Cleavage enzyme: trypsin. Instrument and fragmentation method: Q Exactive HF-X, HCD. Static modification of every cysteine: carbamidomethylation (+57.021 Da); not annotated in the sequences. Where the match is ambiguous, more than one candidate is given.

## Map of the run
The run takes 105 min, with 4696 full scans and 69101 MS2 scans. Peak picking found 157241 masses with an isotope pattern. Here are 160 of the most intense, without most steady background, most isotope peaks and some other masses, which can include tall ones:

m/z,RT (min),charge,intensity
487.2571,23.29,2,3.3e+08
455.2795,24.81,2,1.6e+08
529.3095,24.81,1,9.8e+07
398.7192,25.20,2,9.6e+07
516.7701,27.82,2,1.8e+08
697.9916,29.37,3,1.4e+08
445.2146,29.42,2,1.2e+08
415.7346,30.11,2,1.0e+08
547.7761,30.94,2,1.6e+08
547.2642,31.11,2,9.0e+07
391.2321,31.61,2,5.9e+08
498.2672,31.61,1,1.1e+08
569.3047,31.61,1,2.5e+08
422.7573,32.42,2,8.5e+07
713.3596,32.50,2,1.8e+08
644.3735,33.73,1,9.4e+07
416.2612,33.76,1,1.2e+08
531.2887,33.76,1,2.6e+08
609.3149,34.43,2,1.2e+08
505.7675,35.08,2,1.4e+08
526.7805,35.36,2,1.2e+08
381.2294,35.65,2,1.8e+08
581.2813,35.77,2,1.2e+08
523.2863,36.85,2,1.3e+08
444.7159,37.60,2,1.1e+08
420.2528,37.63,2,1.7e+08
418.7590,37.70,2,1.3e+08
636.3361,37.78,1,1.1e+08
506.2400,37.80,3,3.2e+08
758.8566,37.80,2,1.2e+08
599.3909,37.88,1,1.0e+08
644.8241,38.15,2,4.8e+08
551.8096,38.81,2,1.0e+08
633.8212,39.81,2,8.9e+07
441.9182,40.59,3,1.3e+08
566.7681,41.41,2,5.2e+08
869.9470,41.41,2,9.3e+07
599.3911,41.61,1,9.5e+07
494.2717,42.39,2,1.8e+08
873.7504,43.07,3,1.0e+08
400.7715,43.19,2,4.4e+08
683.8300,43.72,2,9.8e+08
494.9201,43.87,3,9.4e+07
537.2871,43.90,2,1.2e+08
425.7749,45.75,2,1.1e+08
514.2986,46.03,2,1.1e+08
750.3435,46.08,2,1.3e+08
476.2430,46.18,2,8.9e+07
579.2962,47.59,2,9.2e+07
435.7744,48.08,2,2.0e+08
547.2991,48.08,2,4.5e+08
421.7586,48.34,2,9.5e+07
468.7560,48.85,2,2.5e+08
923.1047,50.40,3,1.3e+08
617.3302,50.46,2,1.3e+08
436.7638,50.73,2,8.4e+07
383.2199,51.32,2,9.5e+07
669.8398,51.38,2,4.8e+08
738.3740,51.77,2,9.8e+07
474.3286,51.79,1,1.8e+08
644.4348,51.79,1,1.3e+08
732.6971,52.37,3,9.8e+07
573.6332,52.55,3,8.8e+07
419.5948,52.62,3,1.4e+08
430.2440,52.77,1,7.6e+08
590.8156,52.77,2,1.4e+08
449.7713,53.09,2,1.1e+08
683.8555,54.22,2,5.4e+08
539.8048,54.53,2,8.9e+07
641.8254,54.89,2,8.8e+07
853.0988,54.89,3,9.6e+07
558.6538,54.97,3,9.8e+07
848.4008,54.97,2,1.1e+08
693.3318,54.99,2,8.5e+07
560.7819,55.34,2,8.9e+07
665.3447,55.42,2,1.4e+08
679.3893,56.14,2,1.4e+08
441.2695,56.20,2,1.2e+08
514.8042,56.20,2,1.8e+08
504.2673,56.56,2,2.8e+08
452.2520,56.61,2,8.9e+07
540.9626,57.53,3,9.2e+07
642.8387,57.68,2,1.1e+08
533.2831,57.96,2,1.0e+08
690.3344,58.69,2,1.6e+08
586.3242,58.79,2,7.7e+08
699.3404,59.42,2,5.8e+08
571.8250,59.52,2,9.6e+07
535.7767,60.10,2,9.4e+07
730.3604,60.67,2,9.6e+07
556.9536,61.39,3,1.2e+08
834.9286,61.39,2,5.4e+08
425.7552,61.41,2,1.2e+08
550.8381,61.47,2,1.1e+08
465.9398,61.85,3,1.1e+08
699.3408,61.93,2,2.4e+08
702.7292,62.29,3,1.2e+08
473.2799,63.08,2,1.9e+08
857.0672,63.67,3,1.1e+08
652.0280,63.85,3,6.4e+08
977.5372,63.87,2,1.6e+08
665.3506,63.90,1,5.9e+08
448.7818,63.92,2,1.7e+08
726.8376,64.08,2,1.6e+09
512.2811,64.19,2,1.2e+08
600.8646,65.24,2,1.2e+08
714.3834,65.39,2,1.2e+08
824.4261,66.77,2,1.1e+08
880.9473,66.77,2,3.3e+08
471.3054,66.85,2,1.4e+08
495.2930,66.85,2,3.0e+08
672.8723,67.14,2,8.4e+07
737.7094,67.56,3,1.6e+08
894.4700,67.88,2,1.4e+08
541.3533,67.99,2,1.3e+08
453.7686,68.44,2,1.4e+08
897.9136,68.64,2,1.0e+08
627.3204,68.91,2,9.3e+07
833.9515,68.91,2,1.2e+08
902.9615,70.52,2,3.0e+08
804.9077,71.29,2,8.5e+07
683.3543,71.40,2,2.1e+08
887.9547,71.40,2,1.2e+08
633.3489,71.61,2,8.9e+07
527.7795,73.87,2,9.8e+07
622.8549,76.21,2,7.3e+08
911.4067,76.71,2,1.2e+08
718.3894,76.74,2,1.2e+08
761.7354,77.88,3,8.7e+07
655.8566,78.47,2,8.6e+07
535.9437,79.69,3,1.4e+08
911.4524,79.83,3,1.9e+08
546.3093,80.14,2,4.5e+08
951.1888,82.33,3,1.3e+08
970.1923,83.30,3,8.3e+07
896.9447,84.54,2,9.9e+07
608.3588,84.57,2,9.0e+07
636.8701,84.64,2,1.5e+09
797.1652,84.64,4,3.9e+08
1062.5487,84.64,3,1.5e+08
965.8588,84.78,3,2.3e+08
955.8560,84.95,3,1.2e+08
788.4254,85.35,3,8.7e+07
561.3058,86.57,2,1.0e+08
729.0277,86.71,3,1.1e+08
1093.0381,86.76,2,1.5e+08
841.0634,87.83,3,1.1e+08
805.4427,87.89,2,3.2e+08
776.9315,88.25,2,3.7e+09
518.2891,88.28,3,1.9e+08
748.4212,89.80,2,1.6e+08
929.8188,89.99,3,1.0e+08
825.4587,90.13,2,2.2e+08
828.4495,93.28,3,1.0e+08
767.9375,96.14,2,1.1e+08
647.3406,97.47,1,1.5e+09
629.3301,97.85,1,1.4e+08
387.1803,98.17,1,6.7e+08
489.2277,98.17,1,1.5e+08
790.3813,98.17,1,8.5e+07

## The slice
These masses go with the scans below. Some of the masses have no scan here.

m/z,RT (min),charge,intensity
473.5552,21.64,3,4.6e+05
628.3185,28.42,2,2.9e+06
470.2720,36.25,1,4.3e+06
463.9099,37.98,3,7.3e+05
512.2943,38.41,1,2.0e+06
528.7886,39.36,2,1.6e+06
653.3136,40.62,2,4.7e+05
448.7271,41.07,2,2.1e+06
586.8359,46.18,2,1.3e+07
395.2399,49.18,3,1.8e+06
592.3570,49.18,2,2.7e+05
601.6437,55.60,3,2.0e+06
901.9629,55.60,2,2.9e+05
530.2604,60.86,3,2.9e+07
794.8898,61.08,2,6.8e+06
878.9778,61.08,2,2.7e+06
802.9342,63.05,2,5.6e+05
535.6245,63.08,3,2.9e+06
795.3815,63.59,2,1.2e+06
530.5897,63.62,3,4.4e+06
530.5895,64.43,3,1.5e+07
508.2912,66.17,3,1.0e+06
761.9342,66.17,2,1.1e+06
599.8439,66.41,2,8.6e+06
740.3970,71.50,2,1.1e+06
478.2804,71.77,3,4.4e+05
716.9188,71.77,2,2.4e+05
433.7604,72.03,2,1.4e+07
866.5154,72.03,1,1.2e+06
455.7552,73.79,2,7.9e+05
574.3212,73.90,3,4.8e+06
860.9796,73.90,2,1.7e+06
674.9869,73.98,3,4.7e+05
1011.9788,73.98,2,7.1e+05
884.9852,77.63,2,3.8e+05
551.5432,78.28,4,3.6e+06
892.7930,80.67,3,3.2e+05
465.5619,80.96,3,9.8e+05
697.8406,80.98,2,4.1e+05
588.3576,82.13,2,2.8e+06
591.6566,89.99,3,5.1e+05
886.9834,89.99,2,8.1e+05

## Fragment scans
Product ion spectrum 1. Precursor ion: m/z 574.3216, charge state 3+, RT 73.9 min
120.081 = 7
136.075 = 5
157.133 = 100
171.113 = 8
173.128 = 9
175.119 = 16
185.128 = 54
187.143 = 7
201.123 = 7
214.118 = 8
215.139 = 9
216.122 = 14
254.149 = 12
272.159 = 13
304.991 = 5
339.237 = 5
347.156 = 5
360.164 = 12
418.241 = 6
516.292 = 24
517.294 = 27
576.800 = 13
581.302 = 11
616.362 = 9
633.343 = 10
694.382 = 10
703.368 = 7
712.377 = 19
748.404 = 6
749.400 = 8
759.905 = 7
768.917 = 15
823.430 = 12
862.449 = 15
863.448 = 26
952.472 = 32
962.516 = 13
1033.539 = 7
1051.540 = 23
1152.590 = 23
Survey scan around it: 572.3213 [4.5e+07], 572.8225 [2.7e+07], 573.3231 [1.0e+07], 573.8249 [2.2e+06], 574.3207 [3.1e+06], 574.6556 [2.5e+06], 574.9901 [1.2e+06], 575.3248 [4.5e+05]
Suggested sequence: AILGTLTVEEIYKDR
Probability correct: 99%
Fragment ions: 136.08: immonium Y, 157.13: a2, 171.11: LG internal, 173.13: TV-CO internal, 175.12: y1, 185.13: b2, 187.14: TL-CO internal, 201.12: TV internal, 215.14: TL internal, 254.15: LGT-H2O internal, 272.16: LGT internal, 418.24: y3, 576.80: y9++, 581.30: y4, 633.34: y10++, 694.38: y5, 703.37: y12-H2O++, 712.38: y12++, 759.91: y13-H2O++, 768.92: y13++, 823.43: y6, 952.47: y7, 1033.54: y8-H2O, 1051.54: y8, 1152.59: y9

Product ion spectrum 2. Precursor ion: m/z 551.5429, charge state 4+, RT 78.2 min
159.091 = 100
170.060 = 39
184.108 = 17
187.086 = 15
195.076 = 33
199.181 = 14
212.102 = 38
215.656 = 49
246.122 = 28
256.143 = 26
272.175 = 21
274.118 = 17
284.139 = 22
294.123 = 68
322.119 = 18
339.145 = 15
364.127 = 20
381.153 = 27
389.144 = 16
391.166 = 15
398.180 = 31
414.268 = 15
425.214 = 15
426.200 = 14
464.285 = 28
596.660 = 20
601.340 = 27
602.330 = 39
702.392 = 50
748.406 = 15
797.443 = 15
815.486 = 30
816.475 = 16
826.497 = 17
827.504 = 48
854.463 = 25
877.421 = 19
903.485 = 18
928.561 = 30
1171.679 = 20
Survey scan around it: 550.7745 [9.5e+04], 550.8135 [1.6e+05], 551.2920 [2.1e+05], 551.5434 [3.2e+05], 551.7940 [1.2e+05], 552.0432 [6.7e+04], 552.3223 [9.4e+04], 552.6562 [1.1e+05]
Suggested sequence: NPWPNVDAHSGVLLTHFGLK at M+1
Probability correct: 98%
Fragment ions: 159.09: immonium W, 184.11: a2, 195.08: b2-NH3, 212.10: b2, 256.14: PW-CO internal, 284.14: PW internal, 381.15: b3-NH3, 398.18: b3, 426.20: PNVD internal, 464.29: y4, 601.34: y5, 602.33: y17+++, 702.39: y6, 797.44: y15++, 815.49: y7, 854.46: y16++, 928.56: y8, 1171.68: y11

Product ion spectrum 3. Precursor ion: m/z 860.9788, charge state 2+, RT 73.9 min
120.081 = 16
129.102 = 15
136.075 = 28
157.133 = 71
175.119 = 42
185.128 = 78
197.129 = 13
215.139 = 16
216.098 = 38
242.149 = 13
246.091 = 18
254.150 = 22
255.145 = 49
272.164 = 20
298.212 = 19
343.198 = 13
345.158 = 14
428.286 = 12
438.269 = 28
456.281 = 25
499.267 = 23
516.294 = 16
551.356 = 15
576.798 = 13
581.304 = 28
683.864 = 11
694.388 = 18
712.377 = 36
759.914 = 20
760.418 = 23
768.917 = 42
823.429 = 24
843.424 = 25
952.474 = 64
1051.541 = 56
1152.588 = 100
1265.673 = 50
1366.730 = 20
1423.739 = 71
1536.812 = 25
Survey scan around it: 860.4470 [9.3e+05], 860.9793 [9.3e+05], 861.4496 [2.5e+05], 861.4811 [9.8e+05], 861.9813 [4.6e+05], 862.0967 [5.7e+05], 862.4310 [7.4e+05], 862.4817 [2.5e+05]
The same neutral mass as scan 1, at another charge and at about the same time. The peaks in common include that scan's y5, y6, y7, y8, y9, y9++, y12++ and y13++.
Suggested sequence: AILGTLTVEEIYKDR
Probability correct: 99%
Fragment ions: 136.08: immonium Y, 157.13: a2, 175.12: y1, 185.13: b2, 197.13: TL-H2O internal, 215.14: TL internal, 298.21: b3, 428.29: a5, 438.27: b5-H2O, 456.28: b5, 551.36: b6-H2O, 576.80: y9++, 581.30: y4, 683.86: y11++, 694.39: y5, 712.38: y12++, 759.91: y13-H2O++, 760.42: y13-H2O++ iso1, 768.92: y13++, 823.43: y6, 952.47: y7, 1051.54: y8, 1152.59: y9, 1265.67: y10, 1366.73: y11, 1423.74: y12

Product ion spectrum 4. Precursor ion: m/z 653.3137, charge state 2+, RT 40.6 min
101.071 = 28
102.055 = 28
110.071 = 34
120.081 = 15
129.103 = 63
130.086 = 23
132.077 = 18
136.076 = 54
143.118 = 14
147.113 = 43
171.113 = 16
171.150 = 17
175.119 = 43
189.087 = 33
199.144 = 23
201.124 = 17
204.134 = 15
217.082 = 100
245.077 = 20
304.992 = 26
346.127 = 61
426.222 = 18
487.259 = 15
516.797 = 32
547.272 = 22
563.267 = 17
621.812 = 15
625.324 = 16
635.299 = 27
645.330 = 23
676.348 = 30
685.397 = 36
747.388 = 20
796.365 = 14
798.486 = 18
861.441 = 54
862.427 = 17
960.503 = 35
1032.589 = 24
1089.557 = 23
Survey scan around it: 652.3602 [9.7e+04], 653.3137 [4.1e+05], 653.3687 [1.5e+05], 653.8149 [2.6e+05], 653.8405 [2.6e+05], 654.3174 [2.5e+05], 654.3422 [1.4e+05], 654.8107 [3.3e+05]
Suggested sequence: TDEVNALETEGK
Probability correct: 99%
Fragment ions: 102.06: immonium E, 129.10: y1-H2O, 130.09: y1-NH3, 147.11: y1, 189.09: a2, 204.13: y2, 217.08: b2, 346.13: b3, 563.27: y5, 676.35: y6, 747.39: y7, 861.44: y8, 960.50: y9, 1089.56: y10

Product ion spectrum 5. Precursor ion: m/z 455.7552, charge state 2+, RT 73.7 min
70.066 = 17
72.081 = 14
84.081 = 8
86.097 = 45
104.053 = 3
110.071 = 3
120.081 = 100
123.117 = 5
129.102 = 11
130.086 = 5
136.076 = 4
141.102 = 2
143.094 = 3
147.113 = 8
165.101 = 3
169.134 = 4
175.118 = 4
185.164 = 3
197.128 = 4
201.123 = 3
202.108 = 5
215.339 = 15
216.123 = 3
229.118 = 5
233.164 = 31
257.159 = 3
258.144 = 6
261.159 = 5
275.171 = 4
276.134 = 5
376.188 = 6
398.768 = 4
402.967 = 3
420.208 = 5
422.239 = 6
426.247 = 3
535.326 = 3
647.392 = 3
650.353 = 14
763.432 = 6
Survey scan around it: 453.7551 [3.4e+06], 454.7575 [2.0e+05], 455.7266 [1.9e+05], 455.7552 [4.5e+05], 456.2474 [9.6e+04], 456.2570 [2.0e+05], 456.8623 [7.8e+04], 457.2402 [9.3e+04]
Suggested sequence: FLDLFQK
Probability correct: 99%
Fragment ions: 84.08: immonium K-NH3, 86.10: immonium L/I, 120.08: immonium F, 129.10: y1-H2O, 130.09: y1-NH3, 147.11: y1, 201.12: LD-CO internal, 229.12: LD internal, 233.16: a2, 257.16: y2-H2O, 258.14: y2-NH3, 261.16: b2, 275.17: y2, 276.13: FQ internal, 376.19: b3, 422.24: y3, 535.33: y4, 650.35: y5, 763.43: y6

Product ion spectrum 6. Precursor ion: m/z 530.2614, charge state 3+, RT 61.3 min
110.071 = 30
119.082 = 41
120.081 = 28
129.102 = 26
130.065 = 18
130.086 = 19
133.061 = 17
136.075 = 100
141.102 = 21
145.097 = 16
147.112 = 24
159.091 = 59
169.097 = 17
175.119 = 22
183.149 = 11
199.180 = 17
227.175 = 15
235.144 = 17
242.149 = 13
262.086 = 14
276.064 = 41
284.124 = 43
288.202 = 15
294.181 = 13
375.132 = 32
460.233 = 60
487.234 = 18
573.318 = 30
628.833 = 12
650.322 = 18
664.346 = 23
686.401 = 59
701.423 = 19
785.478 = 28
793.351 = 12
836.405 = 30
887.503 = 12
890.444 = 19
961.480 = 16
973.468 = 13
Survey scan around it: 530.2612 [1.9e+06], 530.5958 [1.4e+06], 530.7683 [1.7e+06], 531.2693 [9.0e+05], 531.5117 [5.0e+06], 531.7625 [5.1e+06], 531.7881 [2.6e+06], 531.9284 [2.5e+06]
Suggested sequence: TCAGILHWGNGQFK
Probability correct: 99%
Fragment ions: 110.07: immonium H, 120.08: immonium F, 129.10: y1-H2O, 130.09: y1-NH3, 147.11: y1, 159.09: immonium W, 242.15: AGI internal, 262.09: b2, 294.18: y2, 487.23: y8++, 628.83: y11++, 650.32: y6, 664.35: y12++, 836.41: y7, 973.47: y8

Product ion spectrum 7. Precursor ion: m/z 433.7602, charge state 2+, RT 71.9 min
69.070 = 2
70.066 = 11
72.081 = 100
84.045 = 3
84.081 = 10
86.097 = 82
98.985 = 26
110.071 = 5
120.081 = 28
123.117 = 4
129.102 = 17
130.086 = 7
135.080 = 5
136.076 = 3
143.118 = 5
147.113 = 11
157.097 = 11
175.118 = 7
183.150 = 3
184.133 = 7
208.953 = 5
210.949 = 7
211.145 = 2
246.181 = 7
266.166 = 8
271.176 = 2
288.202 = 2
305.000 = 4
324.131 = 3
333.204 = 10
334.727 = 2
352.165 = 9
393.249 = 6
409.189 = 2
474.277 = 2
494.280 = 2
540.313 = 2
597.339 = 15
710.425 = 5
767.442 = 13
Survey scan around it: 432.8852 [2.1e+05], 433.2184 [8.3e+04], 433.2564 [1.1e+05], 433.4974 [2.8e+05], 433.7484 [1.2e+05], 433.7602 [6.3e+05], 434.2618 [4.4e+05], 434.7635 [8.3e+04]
Suggested sequence: VGIGFFVK
Probability correct: 99%
Fragment ions: 72.08: immonium V, 84.08: immonium K-NH3, 86.10: immonium L/I, 120.08: immonium F, 129.10: a2, 130.09: y1-NH3, 147.11: y1, 157.10: b2, 246.18: y2, 352.17: GFF internal, 393.25: y3, 540.31: y4, 597.34: y5, 710.43: y6, 767.44: y7

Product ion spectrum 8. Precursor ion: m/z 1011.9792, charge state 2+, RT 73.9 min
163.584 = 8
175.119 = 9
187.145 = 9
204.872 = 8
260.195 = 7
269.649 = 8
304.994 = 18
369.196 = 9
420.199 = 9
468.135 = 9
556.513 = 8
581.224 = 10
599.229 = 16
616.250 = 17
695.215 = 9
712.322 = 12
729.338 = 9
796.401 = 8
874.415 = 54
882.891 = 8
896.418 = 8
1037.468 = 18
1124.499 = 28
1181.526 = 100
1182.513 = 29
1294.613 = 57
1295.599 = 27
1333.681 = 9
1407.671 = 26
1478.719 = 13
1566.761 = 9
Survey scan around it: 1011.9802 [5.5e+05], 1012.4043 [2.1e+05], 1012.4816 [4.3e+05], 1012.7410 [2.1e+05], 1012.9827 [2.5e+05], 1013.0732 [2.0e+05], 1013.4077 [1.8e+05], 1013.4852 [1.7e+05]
Suggested sequence: LDNDSALLGSYPLEDNMR
Probability correct: 99%
Fragment ions: 175.12: y1, 420.20: y3, 599.23: b6-NH3, 616.25: b6, 712.32: b7-NH3, 729.34: b7, 874.42: y7, 1037.47: y8, 1124.50: y9, 1181.53: y10, 1294.61: y11, 1407.67: y12, 1478.72: y13

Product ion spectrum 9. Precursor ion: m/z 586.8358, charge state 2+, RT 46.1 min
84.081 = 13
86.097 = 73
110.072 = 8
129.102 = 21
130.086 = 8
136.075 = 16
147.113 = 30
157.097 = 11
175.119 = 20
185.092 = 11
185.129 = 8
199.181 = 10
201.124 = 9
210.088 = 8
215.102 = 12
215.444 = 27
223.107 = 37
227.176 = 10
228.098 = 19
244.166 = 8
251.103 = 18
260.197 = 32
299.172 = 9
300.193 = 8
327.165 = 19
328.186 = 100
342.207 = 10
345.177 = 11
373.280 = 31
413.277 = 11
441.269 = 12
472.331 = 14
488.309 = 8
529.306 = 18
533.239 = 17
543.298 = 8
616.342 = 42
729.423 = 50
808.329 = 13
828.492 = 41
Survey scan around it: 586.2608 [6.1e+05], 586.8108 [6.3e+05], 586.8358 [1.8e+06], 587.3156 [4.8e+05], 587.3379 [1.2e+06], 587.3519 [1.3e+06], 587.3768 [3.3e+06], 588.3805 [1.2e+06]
Suggested sequence: ASSVVISGTPVR
Probability correct: 90%
Fragment ions: 86.10: immonium L/I, 175.12: y1, 228.10: b3-H2O, 300.19: VIS internal, 327.17: b4-H2O, 345.18: b4, 529.31: y5, 616.34: y6, 729.42: y7, 828.49: y8

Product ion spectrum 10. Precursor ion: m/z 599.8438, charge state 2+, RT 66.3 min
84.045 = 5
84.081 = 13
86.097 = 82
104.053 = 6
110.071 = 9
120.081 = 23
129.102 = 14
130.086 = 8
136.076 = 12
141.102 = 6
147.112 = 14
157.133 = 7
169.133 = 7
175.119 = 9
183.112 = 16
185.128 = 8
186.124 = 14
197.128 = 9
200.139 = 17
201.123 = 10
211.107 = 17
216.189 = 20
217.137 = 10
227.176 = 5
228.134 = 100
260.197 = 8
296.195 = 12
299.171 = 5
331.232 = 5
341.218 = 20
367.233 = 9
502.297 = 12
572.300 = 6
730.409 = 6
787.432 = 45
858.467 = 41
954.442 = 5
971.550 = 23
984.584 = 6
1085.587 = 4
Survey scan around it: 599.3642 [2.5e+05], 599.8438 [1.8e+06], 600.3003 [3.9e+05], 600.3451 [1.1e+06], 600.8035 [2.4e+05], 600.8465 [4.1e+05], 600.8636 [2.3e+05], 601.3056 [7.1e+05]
Suggested sequence: LNLAGEVGNALK
Probability correct: 99%
Fragment ions: 84.05: immonium E-H2O, 84.08: immonium K-NH3, 86.10: immonium L/I, 129.10: y1-H2O, 130.09: y1-NH3, 147.11: y1, 157.13: LA-CO internal, 185.13: LA internal, 200.14: a2, 211.11: b2-NH3, 228.13: b2, 260.20: y2, 299.17: NLA internal, 331.23: y3, 341.22: b3, 502.30: y5, 730.41: y7, 787.43: y8, 858.47: y9, 971.55: y10, 1085.59: y11

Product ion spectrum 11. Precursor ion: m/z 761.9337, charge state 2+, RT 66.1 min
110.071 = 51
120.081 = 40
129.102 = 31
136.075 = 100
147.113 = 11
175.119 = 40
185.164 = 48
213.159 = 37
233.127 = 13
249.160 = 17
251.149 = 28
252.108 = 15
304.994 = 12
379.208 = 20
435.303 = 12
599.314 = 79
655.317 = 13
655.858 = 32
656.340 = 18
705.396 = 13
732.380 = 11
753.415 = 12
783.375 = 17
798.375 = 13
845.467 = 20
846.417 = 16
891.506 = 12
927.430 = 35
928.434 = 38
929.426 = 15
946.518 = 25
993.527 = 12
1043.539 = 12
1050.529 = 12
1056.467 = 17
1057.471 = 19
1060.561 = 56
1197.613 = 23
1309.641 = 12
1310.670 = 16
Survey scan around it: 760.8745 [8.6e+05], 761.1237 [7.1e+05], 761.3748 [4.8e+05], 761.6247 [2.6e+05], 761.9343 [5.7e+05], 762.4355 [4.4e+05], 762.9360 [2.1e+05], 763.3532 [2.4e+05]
Suggested sequence: IVLHNTIESVLER
Probability correct: 99%
Fragment ions: 110.07: immonium H, 175.12: y1, 185.16: a2, 213.16: b2, 251.15: LH internal, 252.11: HN internal, 599.31: y10++, 655.86: y11++, 705.40: y12++, 732.38: y6, 753.42: precursor-NH3++, 845.47: y7, 946.52: y8, 1043.54: y9-NH3, 1060.56: y9, 1197.61: y10

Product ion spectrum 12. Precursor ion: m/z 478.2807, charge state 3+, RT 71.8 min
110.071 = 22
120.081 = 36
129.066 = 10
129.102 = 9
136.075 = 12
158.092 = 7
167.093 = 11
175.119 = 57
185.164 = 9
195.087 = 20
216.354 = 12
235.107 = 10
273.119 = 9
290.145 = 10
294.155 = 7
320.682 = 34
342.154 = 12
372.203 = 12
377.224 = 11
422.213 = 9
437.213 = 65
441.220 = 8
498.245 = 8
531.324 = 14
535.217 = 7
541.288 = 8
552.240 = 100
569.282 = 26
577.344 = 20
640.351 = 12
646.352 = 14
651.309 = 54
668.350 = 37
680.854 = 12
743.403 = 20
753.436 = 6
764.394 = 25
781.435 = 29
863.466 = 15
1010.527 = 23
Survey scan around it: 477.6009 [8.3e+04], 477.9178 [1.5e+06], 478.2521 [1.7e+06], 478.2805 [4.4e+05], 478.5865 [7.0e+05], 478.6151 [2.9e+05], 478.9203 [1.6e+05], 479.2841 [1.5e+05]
Suggested sequence: GHLGLVIPDGVSIR
Probability correct: 90%
Fragment ions: 110.07: immonium H, 158.09: y1-NH3, 167.09: a2, 175.12: y1, 195.09: b2, 372.20: y7++, 531.32: y5, 577.34: b6, 646.35: y6, 743.40: y7
Further peaks fit a co-eluting peptide: AGVGHFVLVDFDR, 3+, precursor 477.92. Ions: 129.07: b2, 290.15: y2, 422.21: b5, 437.21: y3, 552.24: y4, 569.28: b6, 651.31: y5, 668.35: b7, 764.39: y6, 781.44: b8, 863.47: y7, 1010.53: y8

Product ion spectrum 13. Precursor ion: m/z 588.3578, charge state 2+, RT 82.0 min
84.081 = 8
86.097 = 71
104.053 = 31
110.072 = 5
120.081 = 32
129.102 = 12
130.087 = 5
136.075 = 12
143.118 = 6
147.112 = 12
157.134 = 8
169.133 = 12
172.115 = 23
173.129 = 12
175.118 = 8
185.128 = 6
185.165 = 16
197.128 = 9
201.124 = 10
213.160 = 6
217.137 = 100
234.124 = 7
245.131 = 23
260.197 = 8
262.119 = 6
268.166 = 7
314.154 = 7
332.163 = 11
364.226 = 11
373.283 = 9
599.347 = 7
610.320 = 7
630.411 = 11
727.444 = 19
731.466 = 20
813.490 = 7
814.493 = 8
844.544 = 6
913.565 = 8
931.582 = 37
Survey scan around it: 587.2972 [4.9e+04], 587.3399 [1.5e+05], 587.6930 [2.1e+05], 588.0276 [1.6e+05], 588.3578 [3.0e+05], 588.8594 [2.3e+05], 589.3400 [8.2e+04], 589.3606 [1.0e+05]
Suggested sequence: MLSLTSGILIK
Probability correct: 99%
Fragment ions: 84.08: immonium K-NH3, 86.10: immonium L/I, 104.05: immonium M, 129.10: y1-H2O, 130.09: y1-NH3, 147.11: y1, 173.13: LS-CO internal, 201.12: LS internal, 217.14: a2, 245.13: b2, 260.20: y2, 314.15: b3-H2O, 332.16: b3, 373.28: y3, 630.41: y6, 731.47: y7, 844.54: y8, 913.57: y9-H2O, 931.58: y9

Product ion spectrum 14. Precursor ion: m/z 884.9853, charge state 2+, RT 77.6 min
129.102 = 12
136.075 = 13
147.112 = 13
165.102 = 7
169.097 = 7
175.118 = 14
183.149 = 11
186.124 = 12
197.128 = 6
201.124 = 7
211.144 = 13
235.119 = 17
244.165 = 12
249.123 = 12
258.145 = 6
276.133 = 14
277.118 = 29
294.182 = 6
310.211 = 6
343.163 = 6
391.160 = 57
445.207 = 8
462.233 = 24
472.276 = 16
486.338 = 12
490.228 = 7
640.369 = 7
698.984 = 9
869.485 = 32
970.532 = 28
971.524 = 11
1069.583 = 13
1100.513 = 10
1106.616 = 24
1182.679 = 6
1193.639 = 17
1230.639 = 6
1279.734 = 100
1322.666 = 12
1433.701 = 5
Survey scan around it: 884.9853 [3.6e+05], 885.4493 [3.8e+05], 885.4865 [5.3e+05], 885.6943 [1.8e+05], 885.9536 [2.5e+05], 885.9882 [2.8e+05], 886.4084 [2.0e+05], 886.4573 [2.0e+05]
Suggested sequence: FENVPLVTPNGDVLVR
Probability correct: 99%
Fragment ions: 175.12: y1, 183.15: PL-CO internal, 197.13: VP internal, 201.12: VT internal, 211.14: PL internal, 249.12: a2, 277.12: b2, 310.21: VPL internal, 343.16: ENV internal, 391.16: b3, 462.23: a4, 486.34: y4, 490.23: b4, 640.37: y12++, 869.49: y8, 970.53: y9, 1182.68: y11, 1279.73: y12

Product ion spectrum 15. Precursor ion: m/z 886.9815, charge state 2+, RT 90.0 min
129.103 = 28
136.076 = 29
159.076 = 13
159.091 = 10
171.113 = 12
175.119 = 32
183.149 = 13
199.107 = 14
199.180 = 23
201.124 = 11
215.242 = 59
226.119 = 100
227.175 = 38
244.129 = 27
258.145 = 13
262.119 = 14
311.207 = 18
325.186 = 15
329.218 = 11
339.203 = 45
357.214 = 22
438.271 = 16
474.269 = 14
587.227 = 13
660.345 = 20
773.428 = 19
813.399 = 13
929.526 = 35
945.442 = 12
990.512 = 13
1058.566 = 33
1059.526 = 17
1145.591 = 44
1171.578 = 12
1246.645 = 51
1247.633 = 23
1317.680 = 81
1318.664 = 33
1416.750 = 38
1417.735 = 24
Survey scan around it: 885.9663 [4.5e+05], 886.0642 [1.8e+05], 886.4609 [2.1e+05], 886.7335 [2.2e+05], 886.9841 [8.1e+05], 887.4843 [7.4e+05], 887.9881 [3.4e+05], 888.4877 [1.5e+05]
Suggested sequence: AATIVATSDGILWALDR
Probability correct: 99%
Fragment ions: 159.09: immonium W, 171.11: VA internal, 175.12: y1, 199.18: IL-CO internal, 226.12: b3-H2O, 227.18: IL internal, 244.13: b3, 329.22: a4, 339.20: b4-H2O, 357.21: b4, 438.27: b5-H2O, 474.27: y4, 660.35: y5, 773.43: y6, 1058.57: y9, 1145.59: y10, 1246.65: y11, 1317.68: y12, 1416.75: y13

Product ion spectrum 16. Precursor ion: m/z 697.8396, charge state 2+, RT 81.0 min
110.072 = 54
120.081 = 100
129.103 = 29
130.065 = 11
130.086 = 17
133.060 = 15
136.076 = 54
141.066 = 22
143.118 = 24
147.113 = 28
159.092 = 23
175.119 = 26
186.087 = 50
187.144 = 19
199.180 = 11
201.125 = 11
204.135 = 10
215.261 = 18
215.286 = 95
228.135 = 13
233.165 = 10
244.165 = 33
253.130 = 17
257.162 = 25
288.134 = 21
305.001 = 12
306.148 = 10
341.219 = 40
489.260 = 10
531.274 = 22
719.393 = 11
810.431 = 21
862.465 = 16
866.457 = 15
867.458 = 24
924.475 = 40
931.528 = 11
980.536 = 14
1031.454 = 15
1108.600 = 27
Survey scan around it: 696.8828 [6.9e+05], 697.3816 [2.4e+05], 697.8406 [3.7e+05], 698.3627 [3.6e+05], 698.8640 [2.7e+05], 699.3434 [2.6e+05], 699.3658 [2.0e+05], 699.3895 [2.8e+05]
Suggested sequence: QGGNGGGGHLRCPK
Probability correct: 90%
Fragment ions: 110.07: immonium H, 129.10: y1-H2O, 130.09: y1-NH3, 147.11: y1, 186.09: b2, 244.17: y2, 810.43: y6, 867.46: y7, 924.48: y8

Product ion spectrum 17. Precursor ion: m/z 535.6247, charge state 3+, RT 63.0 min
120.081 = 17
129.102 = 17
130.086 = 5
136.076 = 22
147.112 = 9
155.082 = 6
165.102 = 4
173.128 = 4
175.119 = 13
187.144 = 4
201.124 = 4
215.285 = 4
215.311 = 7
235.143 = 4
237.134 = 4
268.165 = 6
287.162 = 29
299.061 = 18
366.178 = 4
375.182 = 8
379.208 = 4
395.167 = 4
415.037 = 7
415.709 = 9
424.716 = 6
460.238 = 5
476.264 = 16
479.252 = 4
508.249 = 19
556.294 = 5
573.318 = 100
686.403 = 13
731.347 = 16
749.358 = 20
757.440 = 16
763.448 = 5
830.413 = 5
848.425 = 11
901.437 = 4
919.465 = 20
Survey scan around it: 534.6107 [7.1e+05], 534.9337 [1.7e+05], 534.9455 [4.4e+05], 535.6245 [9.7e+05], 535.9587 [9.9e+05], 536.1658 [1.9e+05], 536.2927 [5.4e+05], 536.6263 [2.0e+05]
Suggested sequence: IGHAEPGSVALPGIMR
Probability correct: 99%
Fragment ions: 155.08: PG internal, 175.12: y1, 268.17: LPG internal, 287.16: y5++, 366.18: b8-H2O++, 375.18: b8++, 379.21: b4, 395.17: GHAE internal, 415.71: b9-H2O++, 424.72: b9++, 460.24: b10++, 476.26: y4, 508.25: b5, 556.29: y5-NH3, 573.32: y5, 686.40: y6, 731.35: b8-H2O, 749.36: b8, 757.44: y7, 830.41: b9-H2O, 848.43: b9, 919.47: b10

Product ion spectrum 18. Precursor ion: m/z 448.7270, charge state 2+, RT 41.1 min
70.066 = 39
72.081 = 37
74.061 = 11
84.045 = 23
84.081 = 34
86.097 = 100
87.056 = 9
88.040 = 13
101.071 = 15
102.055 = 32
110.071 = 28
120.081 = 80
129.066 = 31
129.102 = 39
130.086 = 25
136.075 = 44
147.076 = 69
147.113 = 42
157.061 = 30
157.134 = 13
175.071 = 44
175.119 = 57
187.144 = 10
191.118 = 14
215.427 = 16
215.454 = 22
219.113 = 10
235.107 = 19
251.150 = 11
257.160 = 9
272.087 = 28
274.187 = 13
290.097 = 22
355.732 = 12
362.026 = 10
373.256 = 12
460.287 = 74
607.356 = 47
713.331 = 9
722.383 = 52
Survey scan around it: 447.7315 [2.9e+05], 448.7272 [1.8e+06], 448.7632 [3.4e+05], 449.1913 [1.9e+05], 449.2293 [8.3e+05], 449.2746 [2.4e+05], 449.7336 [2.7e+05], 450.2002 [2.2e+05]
Suggested sequence: SSDFSVVR
Probability correct: 99%
Fragment ions: 72.08: immonium V, 88.04: immonium D, 120.08: immonium F, 147.08: a2, 157.06: b2-H2O, 175.07: b2, 175.12: y1, 235.11: FS internal, 257.16: y2-NH3, 272.09: b3-H2O, 274.19: y2, 290.10: b3, 373.26: y3, 460.29: y4, 607.36: y5, 722.38: y6

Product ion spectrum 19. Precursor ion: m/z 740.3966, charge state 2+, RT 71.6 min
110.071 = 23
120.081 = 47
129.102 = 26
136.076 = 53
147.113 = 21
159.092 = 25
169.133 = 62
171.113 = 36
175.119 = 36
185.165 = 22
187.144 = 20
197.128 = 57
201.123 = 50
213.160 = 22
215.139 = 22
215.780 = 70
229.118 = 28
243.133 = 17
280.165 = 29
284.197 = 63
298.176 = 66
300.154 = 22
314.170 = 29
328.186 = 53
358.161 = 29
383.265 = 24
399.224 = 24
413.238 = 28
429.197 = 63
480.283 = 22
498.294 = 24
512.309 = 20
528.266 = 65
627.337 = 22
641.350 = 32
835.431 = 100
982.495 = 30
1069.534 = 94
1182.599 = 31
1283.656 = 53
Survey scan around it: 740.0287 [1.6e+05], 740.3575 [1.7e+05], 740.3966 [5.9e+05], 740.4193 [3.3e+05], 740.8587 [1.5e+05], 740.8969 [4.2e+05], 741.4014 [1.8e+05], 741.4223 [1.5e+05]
Suggested sequence: PVTISFPTPTYTR
Probability correct: 99%
Fragment ions: 120.08: immonium F, 136.08: immonium Y, 169.13: a2, 175.12: y1, 187.14: TI-CO internal, 197.13: b2, 201.12: VT internal, 215.14: TI internal, 280.17: b3-H2O, 298.18: b3, 300.15: TPT internal, 480.28: b5-H2O, 498.29: b5, 835.43: y7, 982.50: y8, 1069.53: y9, 1182.60: y10, 1283.66: y11

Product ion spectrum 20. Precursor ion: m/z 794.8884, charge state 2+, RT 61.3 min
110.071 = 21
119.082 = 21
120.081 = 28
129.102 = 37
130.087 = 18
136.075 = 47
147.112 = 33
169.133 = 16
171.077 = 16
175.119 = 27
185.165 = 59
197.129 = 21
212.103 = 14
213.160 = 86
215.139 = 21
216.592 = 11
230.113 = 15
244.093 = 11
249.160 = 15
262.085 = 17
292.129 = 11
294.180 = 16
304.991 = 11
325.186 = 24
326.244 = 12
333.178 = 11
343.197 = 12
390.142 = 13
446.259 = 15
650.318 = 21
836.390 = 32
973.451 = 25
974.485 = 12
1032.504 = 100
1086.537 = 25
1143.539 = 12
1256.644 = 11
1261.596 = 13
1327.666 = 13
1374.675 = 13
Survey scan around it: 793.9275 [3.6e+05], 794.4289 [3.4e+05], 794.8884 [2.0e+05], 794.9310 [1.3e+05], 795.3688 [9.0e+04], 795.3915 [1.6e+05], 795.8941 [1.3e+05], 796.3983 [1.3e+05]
Same neutral mass as scan 6, in a different charge state and at about the same time. The peaks in common include that scan's b2, y1, y2, y6, y7 and y8.
Suggested sequence: TCAGILHWGNGQFK
Probability correct: 99%
Fragment ions: 110.07: immonium H, 120.08: immonium F, 129.10: y1-H2O, 130.09: y1-NH3, 147.11: y1, 262.09: b2, 294.18: y2, 390.14: b4, 650.32: y6, 836.39: y7, 973.45: y8, 1086.54: y9, 1256.64: y11, 1327.67: y12

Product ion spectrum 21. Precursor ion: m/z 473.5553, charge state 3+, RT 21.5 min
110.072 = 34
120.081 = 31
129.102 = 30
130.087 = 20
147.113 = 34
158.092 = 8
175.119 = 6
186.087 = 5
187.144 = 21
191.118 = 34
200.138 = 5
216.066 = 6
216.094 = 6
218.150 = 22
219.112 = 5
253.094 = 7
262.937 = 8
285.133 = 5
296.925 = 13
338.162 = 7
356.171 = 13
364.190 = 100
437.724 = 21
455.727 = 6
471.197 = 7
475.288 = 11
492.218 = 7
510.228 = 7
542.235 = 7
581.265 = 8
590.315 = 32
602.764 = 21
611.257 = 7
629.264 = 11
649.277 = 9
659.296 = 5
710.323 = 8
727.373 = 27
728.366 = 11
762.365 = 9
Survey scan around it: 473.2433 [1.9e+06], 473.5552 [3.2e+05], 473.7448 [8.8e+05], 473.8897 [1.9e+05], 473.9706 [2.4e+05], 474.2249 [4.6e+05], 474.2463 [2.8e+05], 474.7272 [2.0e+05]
Suggested sequence: TLEDRDNEAAER
Probability correct: 70%
Fragment ions: 158.09: y1-NH3, 175.12: y1, 187.14: a2, 602.76: y10++, 659.30: y11++
Further peaks fit a co-eluting peptide: AFHDASVAK, 2+, precursor 473.24. Ions: 147.11: y1, 218.15: y2, 219.11: b2, 356.17: b3, 471.20: b4, 475.29: y5, 542.24: b5, 590.32: y6, 629.26: b6, 727.37: y7

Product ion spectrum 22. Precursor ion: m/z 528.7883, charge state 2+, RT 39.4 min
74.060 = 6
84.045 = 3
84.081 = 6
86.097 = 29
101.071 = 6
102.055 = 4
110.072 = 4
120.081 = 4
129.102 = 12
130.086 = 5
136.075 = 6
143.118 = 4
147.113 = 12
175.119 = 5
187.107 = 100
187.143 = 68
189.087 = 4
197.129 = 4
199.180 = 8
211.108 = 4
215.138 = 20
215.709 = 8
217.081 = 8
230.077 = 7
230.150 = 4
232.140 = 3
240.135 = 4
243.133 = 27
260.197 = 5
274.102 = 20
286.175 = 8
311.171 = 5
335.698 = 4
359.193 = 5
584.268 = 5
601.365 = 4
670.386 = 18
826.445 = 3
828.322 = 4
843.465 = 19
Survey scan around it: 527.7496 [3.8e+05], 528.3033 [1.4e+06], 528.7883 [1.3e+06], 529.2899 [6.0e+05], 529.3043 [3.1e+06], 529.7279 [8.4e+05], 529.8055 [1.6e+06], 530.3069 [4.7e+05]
Suggested sequence: TDGLPAAAVNK
Probability correct: 90%
Fragment ions: 74.06: a1, 84.08: immonium K-NH3, 86.10: immonium L/I, 129.10: y1-H2O, 130.09: y1-NH3, 147.11: y1, 189.09: a2, 217.08: b2, 240.14: PAA internal, 274.10: b3, 311.17: PAAA internal, 335.70: y7++, 670.39: y7

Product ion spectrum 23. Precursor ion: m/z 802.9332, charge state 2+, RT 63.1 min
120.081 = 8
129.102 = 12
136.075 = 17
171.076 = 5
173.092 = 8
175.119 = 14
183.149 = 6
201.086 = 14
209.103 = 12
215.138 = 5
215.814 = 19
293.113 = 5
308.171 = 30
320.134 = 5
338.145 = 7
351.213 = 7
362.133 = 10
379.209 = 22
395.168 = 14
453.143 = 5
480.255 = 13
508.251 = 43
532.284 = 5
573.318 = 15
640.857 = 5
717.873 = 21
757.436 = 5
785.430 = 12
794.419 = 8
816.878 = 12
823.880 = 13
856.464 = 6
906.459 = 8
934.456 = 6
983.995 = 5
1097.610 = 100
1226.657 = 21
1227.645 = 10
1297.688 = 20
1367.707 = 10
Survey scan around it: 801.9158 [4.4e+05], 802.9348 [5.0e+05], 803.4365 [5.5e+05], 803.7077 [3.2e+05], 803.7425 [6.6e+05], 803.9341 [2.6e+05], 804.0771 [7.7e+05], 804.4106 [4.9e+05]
Same neutral mass as scan 17, at another charge and at about the same time. The peaks in common include that scan's b4, b5, y1, y5 and y7.
Suggested sequence: IGHAEPGSVALPGIMR
Probability correct: 90%
Fragment ions: 173.09: AE-CO internal, 175.12: y1, 201.09: AE internal, 209.10: HA internal, 308.17: b3, 320.13: HAE-H2O internal, 338.15: HAE internal, 351.21: a4, 379.21: b4, 395.17: GHAE internal, 480.26: a5, 508.25: b5, 573.32: y5, 717.87: y14++, 757.44: y7, 794.42: precursor-NH3++, 1097.61: y11, 1226.66: y12, 1297.69: y13

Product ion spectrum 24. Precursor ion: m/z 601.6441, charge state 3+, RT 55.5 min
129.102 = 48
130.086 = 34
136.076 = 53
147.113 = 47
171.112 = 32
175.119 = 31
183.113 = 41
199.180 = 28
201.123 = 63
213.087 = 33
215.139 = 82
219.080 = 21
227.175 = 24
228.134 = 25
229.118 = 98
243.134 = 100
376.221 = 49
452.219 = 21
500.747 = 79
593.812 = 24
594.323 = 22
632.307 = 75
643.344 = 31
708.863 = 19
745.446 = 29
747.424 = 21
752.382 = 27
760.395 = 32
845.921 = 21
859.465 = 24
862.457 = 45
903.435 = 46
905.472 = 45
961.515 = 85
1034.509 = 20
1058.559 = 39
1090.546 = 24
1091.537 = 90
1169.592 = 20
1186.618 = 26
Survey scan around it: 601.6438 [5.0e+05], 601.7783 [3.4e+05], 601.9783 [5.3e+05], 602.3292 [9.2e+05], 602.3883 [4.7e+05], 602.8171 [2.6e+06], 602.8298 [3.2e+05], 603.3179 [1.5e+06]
Suggested sequence: LEAGM[Oxidation]VQAQVKPCLDK
Probability correct: 99%
Fragment ions: 129.10: y1-H2O, 130.09: y1-NH3, 147.11: y1, 215.14: a2, 243.13: b2, 593.81: y10++, 632.31: y5, 643.34: y11++, 760.40: y6, 859.47: y7, 1058.56: y9, 1169.59: y10-NH3, 1186.62: y10

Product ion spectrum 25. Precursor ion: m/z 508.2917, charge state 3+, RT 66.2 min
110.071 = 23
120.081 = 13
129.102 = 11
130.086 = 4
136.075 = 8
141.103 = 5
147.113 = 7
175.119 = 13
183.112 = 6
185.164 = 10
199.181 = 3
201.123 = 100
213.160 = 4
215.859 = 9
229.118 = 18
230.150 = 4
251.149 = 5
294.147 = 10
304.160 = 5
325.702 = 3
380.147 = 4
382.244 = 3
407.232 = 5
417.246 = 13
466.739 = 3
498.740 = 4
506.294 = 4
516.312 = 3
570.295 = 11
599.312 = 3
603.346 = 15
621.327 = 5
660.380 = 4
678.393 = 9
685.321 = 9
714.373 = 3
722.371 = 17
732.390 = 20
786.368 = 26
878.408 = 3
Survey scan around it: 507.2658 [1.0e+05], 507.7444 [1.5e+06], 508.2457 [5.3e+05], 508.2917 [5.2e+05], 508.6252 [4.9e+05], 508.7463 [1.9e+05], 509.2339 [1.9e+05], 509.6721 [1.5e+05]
The same neutral mass as scan 11, in a different charge state and at about the same time. Shared peaks include scan 11's b2, y1, y6 and y10++.
Suggested sequence: IVLHNTIESVLER
Probability correct: 99%
Fragment ions: 110.07: immonium H, 175.12: y1, 185.16: a2, 213.16: b2, 304.16: y2, 417.25: y3, 516.31: y4, 599.31: y10++, 603.35: y5, 660.38: b6-H2O, 678.39: b6, 714.37: y6-H2O, 732.39: y6

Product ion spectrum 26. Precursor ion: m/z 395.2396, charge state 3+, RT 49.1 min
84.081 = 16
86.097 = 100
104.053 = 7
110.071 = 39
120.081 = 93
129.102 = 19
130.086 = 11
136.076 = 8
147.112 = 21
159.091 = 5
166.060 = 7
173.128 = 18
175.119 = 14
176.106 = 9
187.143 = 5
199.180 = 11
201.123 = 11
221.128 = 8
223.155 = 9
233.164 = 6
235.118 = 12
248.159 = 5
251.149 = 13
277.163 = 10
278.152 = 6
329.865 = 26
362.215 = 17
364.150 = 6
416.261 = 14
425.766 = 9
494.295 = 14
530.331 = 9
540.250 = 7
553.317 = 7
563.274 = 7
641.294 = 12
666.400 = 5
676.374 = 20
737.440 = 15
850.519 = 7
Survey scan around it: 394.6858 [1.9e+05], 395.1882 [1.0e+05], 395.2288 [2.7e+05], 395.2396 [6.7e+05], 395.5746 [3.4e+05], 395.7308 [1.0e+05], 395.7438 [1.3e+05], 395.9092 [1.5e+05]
Suggested sequence: VPHLAIHLQR
Probability correct: 99%
Fragment ions: 86.10: immonium L/I, 110.07: immonium H, 175.12: y1, 277.16: y4++, 329.87: y8+++, 362.22: y9+++, 416.26: y3, 425.77: y7++, 494.30: y8++, 553.32: y4, 666.40: y5, 737.44: y6, 850.52: y7

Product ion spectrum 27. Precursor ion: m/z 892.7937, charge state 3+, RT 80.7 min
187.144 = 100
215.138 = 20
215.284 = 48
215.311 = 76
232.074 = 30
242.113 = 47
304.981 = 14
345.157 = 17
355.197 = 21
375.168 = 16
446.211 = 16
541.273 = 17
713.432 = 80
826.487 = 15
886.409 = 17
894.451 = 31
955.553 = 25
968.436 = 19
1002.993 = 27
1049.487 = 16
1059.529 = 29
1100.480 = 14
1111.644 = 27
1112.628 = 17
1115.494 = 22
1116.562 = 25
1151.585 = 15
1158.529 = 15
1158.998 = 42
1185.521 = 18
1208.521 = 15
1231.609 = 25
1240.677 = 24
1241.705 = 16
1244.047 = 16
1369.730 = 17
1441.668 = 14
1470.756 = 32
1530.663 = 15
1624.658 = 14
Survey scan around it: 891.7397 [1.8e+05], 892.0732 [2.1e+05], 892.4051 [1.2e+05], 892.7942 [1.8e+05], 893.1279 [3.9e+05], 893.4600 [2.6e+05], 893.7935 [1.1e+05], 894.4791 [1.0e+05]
Suggested sequence: TICAILENYQTEEGVE[Methyl]VPEALKR
Probability correct: 85%
Fragment ions: 187.14: a2, 215.14: b2, 232.07: CA internal, 345.16: ICA internal, 375.17: b3, 446.21: b4, 541.27: b5-H2O, 713.43: y6, 955.55: y8, 1002.99: y17++, 1059.53: y18++, 1111.64: y10, 1151.59: y20++, 1231.61: y21++, 1240.68: y11, 1369.73: y12, 1470.76: y13

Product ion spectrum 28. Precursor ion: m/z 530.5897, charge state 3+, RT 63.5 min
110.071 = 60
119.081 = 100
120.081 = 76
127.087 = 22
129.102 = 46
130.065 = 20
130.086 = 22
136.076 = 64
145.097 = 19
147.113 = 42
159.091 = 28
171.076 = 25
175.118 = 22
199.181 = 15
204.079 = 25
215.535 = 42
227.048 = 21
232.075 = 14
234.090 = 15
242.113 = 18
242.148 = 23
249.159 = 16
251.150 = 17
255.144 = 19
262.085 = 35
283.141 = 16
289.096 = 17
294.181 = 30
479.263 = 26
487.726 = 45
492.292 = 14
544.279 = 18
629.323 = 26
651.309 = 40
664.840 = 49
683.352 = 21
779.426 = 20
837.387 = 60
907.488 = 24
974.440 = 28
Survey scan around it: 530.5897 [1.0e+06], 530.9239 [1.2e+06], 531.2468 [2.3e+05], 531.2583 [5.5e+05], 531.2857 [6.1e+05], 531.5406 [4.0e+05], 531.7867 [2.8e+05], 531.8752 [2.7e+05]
Relative to scan 6, this peptide measures about 0.98 Da heavier. Recurring here: that scan's b2, y1 and y2. Shifted by that mass, divided by the ion's charge: that scan's y6 to 651.31, y7 to 837.39, y8 to 974.44, y8++ to 487.73, y11++ to 629.32.
Suggested sequence: TCAGILHWGN[Deamidated]GQFK
Probability correct: 95%
Fragment ions: 110.07: immonium H, 120.08: immonium F, 129.10: y1-H2O, 130.09: y1-NH3, 147.11: y1, 159.09: immonium W, 204.08: CA-CO internal, 232.08: CA internal, 234.09: a2, 242.15: AGI internal, 251.15: LH internal, 262.09: b2, 289.10: CAG internal, 294.18: y2, 479.26: y4, 487.73: y8++, 629.32: y11++, 651.31: y6, 664.84: y12++, 837.39: y7, 974.44: y8

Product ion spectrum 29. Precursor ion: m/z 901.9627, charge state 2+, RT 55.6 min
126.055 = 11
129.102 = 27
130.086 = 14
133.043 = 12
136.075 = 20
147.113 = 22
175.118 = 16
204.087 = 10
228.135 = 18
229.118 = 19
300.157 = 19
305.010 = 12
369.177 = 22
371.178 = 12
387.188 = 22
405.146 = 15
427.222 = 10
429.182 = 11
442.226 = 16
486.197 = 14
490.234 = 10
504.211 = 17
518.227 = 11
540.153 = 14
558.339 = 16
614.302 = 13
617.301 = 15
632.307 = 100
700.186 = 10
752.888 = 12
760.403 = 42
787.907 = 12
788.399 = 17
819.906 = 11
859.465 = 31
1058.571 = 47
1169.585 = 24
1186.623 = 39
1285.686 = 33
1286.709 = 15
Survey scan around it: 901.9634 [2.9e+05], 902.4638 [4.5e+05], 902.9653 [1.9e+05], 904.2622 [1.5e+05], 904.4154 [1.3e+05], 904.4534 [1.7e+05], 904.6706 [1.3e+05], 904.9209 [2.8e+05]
Same neutral mass as scan 24, in a different charge state and at about the same time. The peaks in common include scan 24's y1, y5, y6, y7, y9 and y10.
Suggested sequence: LEAGM[Oxidation]VQAQVKPCLDK
Probability correct: 90%
Fragment ions: 129.10: y1-H2O, 130.09: y1-NH3, 133.04: immonium C(cam), 147.11: y1, 228.14: VQ internal, 229.12: LD internal, 405.15: EAGM[Oxidation] internal, 486.20: PCLD internal, 490.23: a5, 518.23: b5, 614.30: y5-H2O, 617.30: b6, 632.31: y5, 760.40: y6, 819.91: b15-H2O++, 859.47: y7, 1058.57: y9, 1169.59: y10-NH3, 1186.62: y10, 1285.69: y11

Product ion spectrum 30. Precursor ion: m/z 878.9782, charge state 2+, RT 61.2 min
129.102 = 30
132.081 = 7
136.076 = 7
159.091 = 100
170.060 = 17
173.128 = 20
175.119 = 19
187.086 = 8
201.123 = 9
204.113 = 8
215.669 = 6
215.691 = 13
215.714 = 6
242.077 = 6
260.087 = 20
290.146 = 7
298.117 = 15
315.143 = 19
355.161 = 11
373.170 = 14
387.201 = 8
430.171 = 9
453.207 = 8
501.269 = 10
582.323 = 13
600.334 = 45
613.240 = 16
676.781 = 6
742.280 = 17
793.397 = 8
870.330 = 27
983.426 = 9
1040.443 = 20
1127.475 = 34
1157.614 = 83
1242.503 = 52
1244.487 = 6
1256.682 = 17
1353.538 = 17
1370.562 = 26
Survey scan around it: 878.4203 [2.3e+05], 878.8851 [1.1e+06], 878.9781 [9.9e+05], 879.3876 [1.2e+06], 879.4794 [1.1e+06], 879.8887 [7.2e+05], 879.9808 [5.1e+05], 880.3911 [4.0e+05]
Suggested sequence: DGSLKVPAINVNDSVTK
Probability correct: 90%
Fragment ions: 129.10: y1-H2O, 242.08: b3-H2O, 260.09: b3, 355.16: b4-H2O, 373.17: b4, 501.27: b5, 582.32: b6-H2O, 600.33: b6, 1157.61: y11, 1256.68: y12

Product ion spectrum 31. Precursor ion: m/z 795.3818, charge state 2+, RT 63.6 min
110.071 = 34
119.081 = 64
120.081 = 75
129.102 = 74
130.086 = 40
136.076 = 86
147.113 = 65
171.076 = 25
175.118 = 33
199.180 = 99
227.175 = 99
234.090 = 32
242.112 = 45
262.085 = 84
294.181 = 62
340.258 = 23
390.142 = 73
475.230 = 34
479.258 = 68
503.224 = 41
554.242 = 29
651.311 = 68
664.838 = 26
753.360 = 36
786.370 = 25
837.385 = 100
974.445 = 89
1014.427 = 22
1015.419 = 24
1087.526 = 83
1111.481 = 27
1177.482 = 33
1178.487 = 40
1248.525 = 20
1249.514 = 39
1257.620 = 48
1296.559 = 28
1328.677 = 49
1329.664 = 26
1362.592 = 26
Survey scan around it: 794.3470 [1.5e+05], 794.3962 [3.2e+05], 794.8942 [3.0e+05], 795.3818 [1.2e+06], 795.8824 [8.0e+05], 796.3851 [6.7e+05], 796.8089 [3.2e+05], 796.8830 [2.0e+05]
The same neutral mass as scan 28, at another charge and at about the same time. The peaks in common include that scan's b2, y1, y2, y4, y6, y7, y8 and y12++.
Suggested sequence: TCAGILHWGN[Deamidated]GQFK
Probability correct: 98%
Fragment ions: 110.07: immonium H, 120.08: immonium F, 129.10: y1-H2O, 130.09: y1-NH3, 147.11: y1, 199.18: IL-CO internal, 227.18: IL internal, 234.09: a2, 262.09: b2, 294.18: y2, 390.14: b4, 475.23: a5, 479.26: y4, 503.22: b5, 651.31: y6, 664.84: y12++, 753.36: b7, 786.37: precursor-H2O++, 837.39: y7, 974.45: y8, 1087.53: y9, 1111.48: b10, 1257.62: y11, 1296.56: b12, 1328.68: y12

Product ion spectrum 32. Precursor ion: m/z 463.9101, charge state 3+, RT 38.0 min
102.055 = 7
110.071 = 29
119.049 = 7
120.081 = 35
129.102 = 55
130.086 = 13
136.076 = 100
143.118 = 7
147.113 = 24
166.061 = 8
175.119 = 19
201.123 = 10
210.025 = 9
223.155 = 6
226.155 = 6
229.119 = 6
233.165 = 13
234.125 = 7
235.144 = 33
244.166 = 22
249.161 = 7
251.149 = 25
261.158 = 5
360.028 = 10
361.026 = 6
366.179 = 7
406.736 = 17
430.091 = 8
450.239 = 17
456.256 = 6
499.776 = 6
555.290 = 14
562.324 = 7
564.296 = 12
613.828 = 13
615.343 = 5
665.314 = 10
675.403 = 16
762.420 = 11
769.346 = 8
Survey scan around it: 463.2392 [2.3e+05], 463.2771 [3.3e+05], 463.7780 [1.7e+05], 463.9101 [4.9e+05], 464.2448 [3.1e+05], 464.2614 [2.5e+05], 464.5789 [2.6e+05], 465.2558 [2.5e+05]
Suggested sequence: YVEVHFNEKPK
Probability correct: 99%
Fragment ions: 102.06: immonium E, 110.07: immonium H, 120.08: immonium F, 129.10: y1-H2O, 130.09: y1-NH3, 136.08: immonium Y, 147.11: y1, 201.12: VE-CO internal, 226.16: y2-H2O, 229.12: VE internal, 235.14: a2, 244.17: y2, 366.18: EVH internal, 450.24: y7++, 499.78: y8++, 555.29: y9-H2O++, 564.30: y9++, 613.83: y10++, 615.34: y5, 762.42: y6

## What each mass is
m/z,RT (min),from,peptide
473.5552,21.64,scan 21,TLEDRDNEAAER (uncertain)
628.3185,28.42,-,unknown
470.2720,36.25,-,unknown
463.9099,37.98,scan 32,YVEVHFNEKPK
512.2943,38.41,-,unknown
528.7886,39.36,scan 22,TDGLPAAAVNK
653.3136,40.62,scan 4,TDEVNALETEGK
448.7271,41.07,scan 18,SSDFSVVR
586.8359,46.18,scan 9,ASSVVISGTPVR
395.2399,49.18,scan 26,VPHLAIHLQR
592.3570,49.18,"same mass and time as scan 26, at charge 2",VPHLAIHLQR
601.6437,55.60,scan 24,LEAGM[Oxidation]VQAQVKPCLDK
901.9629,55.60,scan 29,LEAGM[Oxidation]VQAQVKPCLDK
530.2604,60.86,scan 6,TCAGILHWGNGQFK
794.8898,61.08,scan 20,TCAGILHWGNGQFK
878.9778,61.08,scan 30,DGSLKVPAINVNDSVTK
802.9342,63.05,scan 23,IGHAEPGSVALPGIMR
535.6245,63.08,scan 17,IGHAEPGSVALPGIMR
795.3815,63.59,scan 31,TCAGILHWGN[Deamidated]GQFK
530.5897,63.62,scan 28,TCAGILHWGN[Deamidated]GQFK
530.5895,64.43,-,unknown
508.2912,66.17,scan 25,IVLHNTIESVLER
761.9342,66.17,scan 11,IVLHNTIESVLER
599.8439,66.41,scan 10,LNLAGEVGNALK
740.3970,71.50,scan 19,PVTISFPTPTYTR
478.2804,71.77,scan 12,GHLGLVIPDGVSIR
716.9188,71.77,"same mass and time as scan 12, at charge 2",GHLGLVIPDGVSIR
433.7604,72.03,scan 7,VGIGFFVK
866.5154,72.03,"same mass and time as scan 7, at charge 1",VGIGFFVK
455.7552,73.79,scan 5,FLDLFQK
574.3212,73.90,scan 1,AILGTLTVEEIYKDR
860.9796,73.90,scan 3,AILGTLTVEEIYKDR
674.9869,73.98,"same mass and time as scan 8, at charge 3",LDNDSALLGSYPLEDNMR
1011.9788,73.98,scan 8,LDNDSALLGSYPLEDNMR
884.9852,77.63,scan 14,FENVPLVTPNGDVLVR
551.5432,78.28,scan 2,NPWPNVDAHSGVLLTHFGLK at M+1
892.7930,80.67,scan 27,TICAILENYQTEEGVE[Methyl]VPEALKR
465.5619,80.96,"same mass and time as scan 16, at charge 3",QGGNGGGGHLRCPK
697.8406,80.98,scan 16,QGGNGGGGHLRCPK
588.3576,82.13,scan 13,MLSLTSGILIK
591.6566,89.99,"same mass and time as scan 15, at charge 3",AATIVATSDGILWALDR
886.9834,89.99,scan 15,AATIVATSDGILWALDR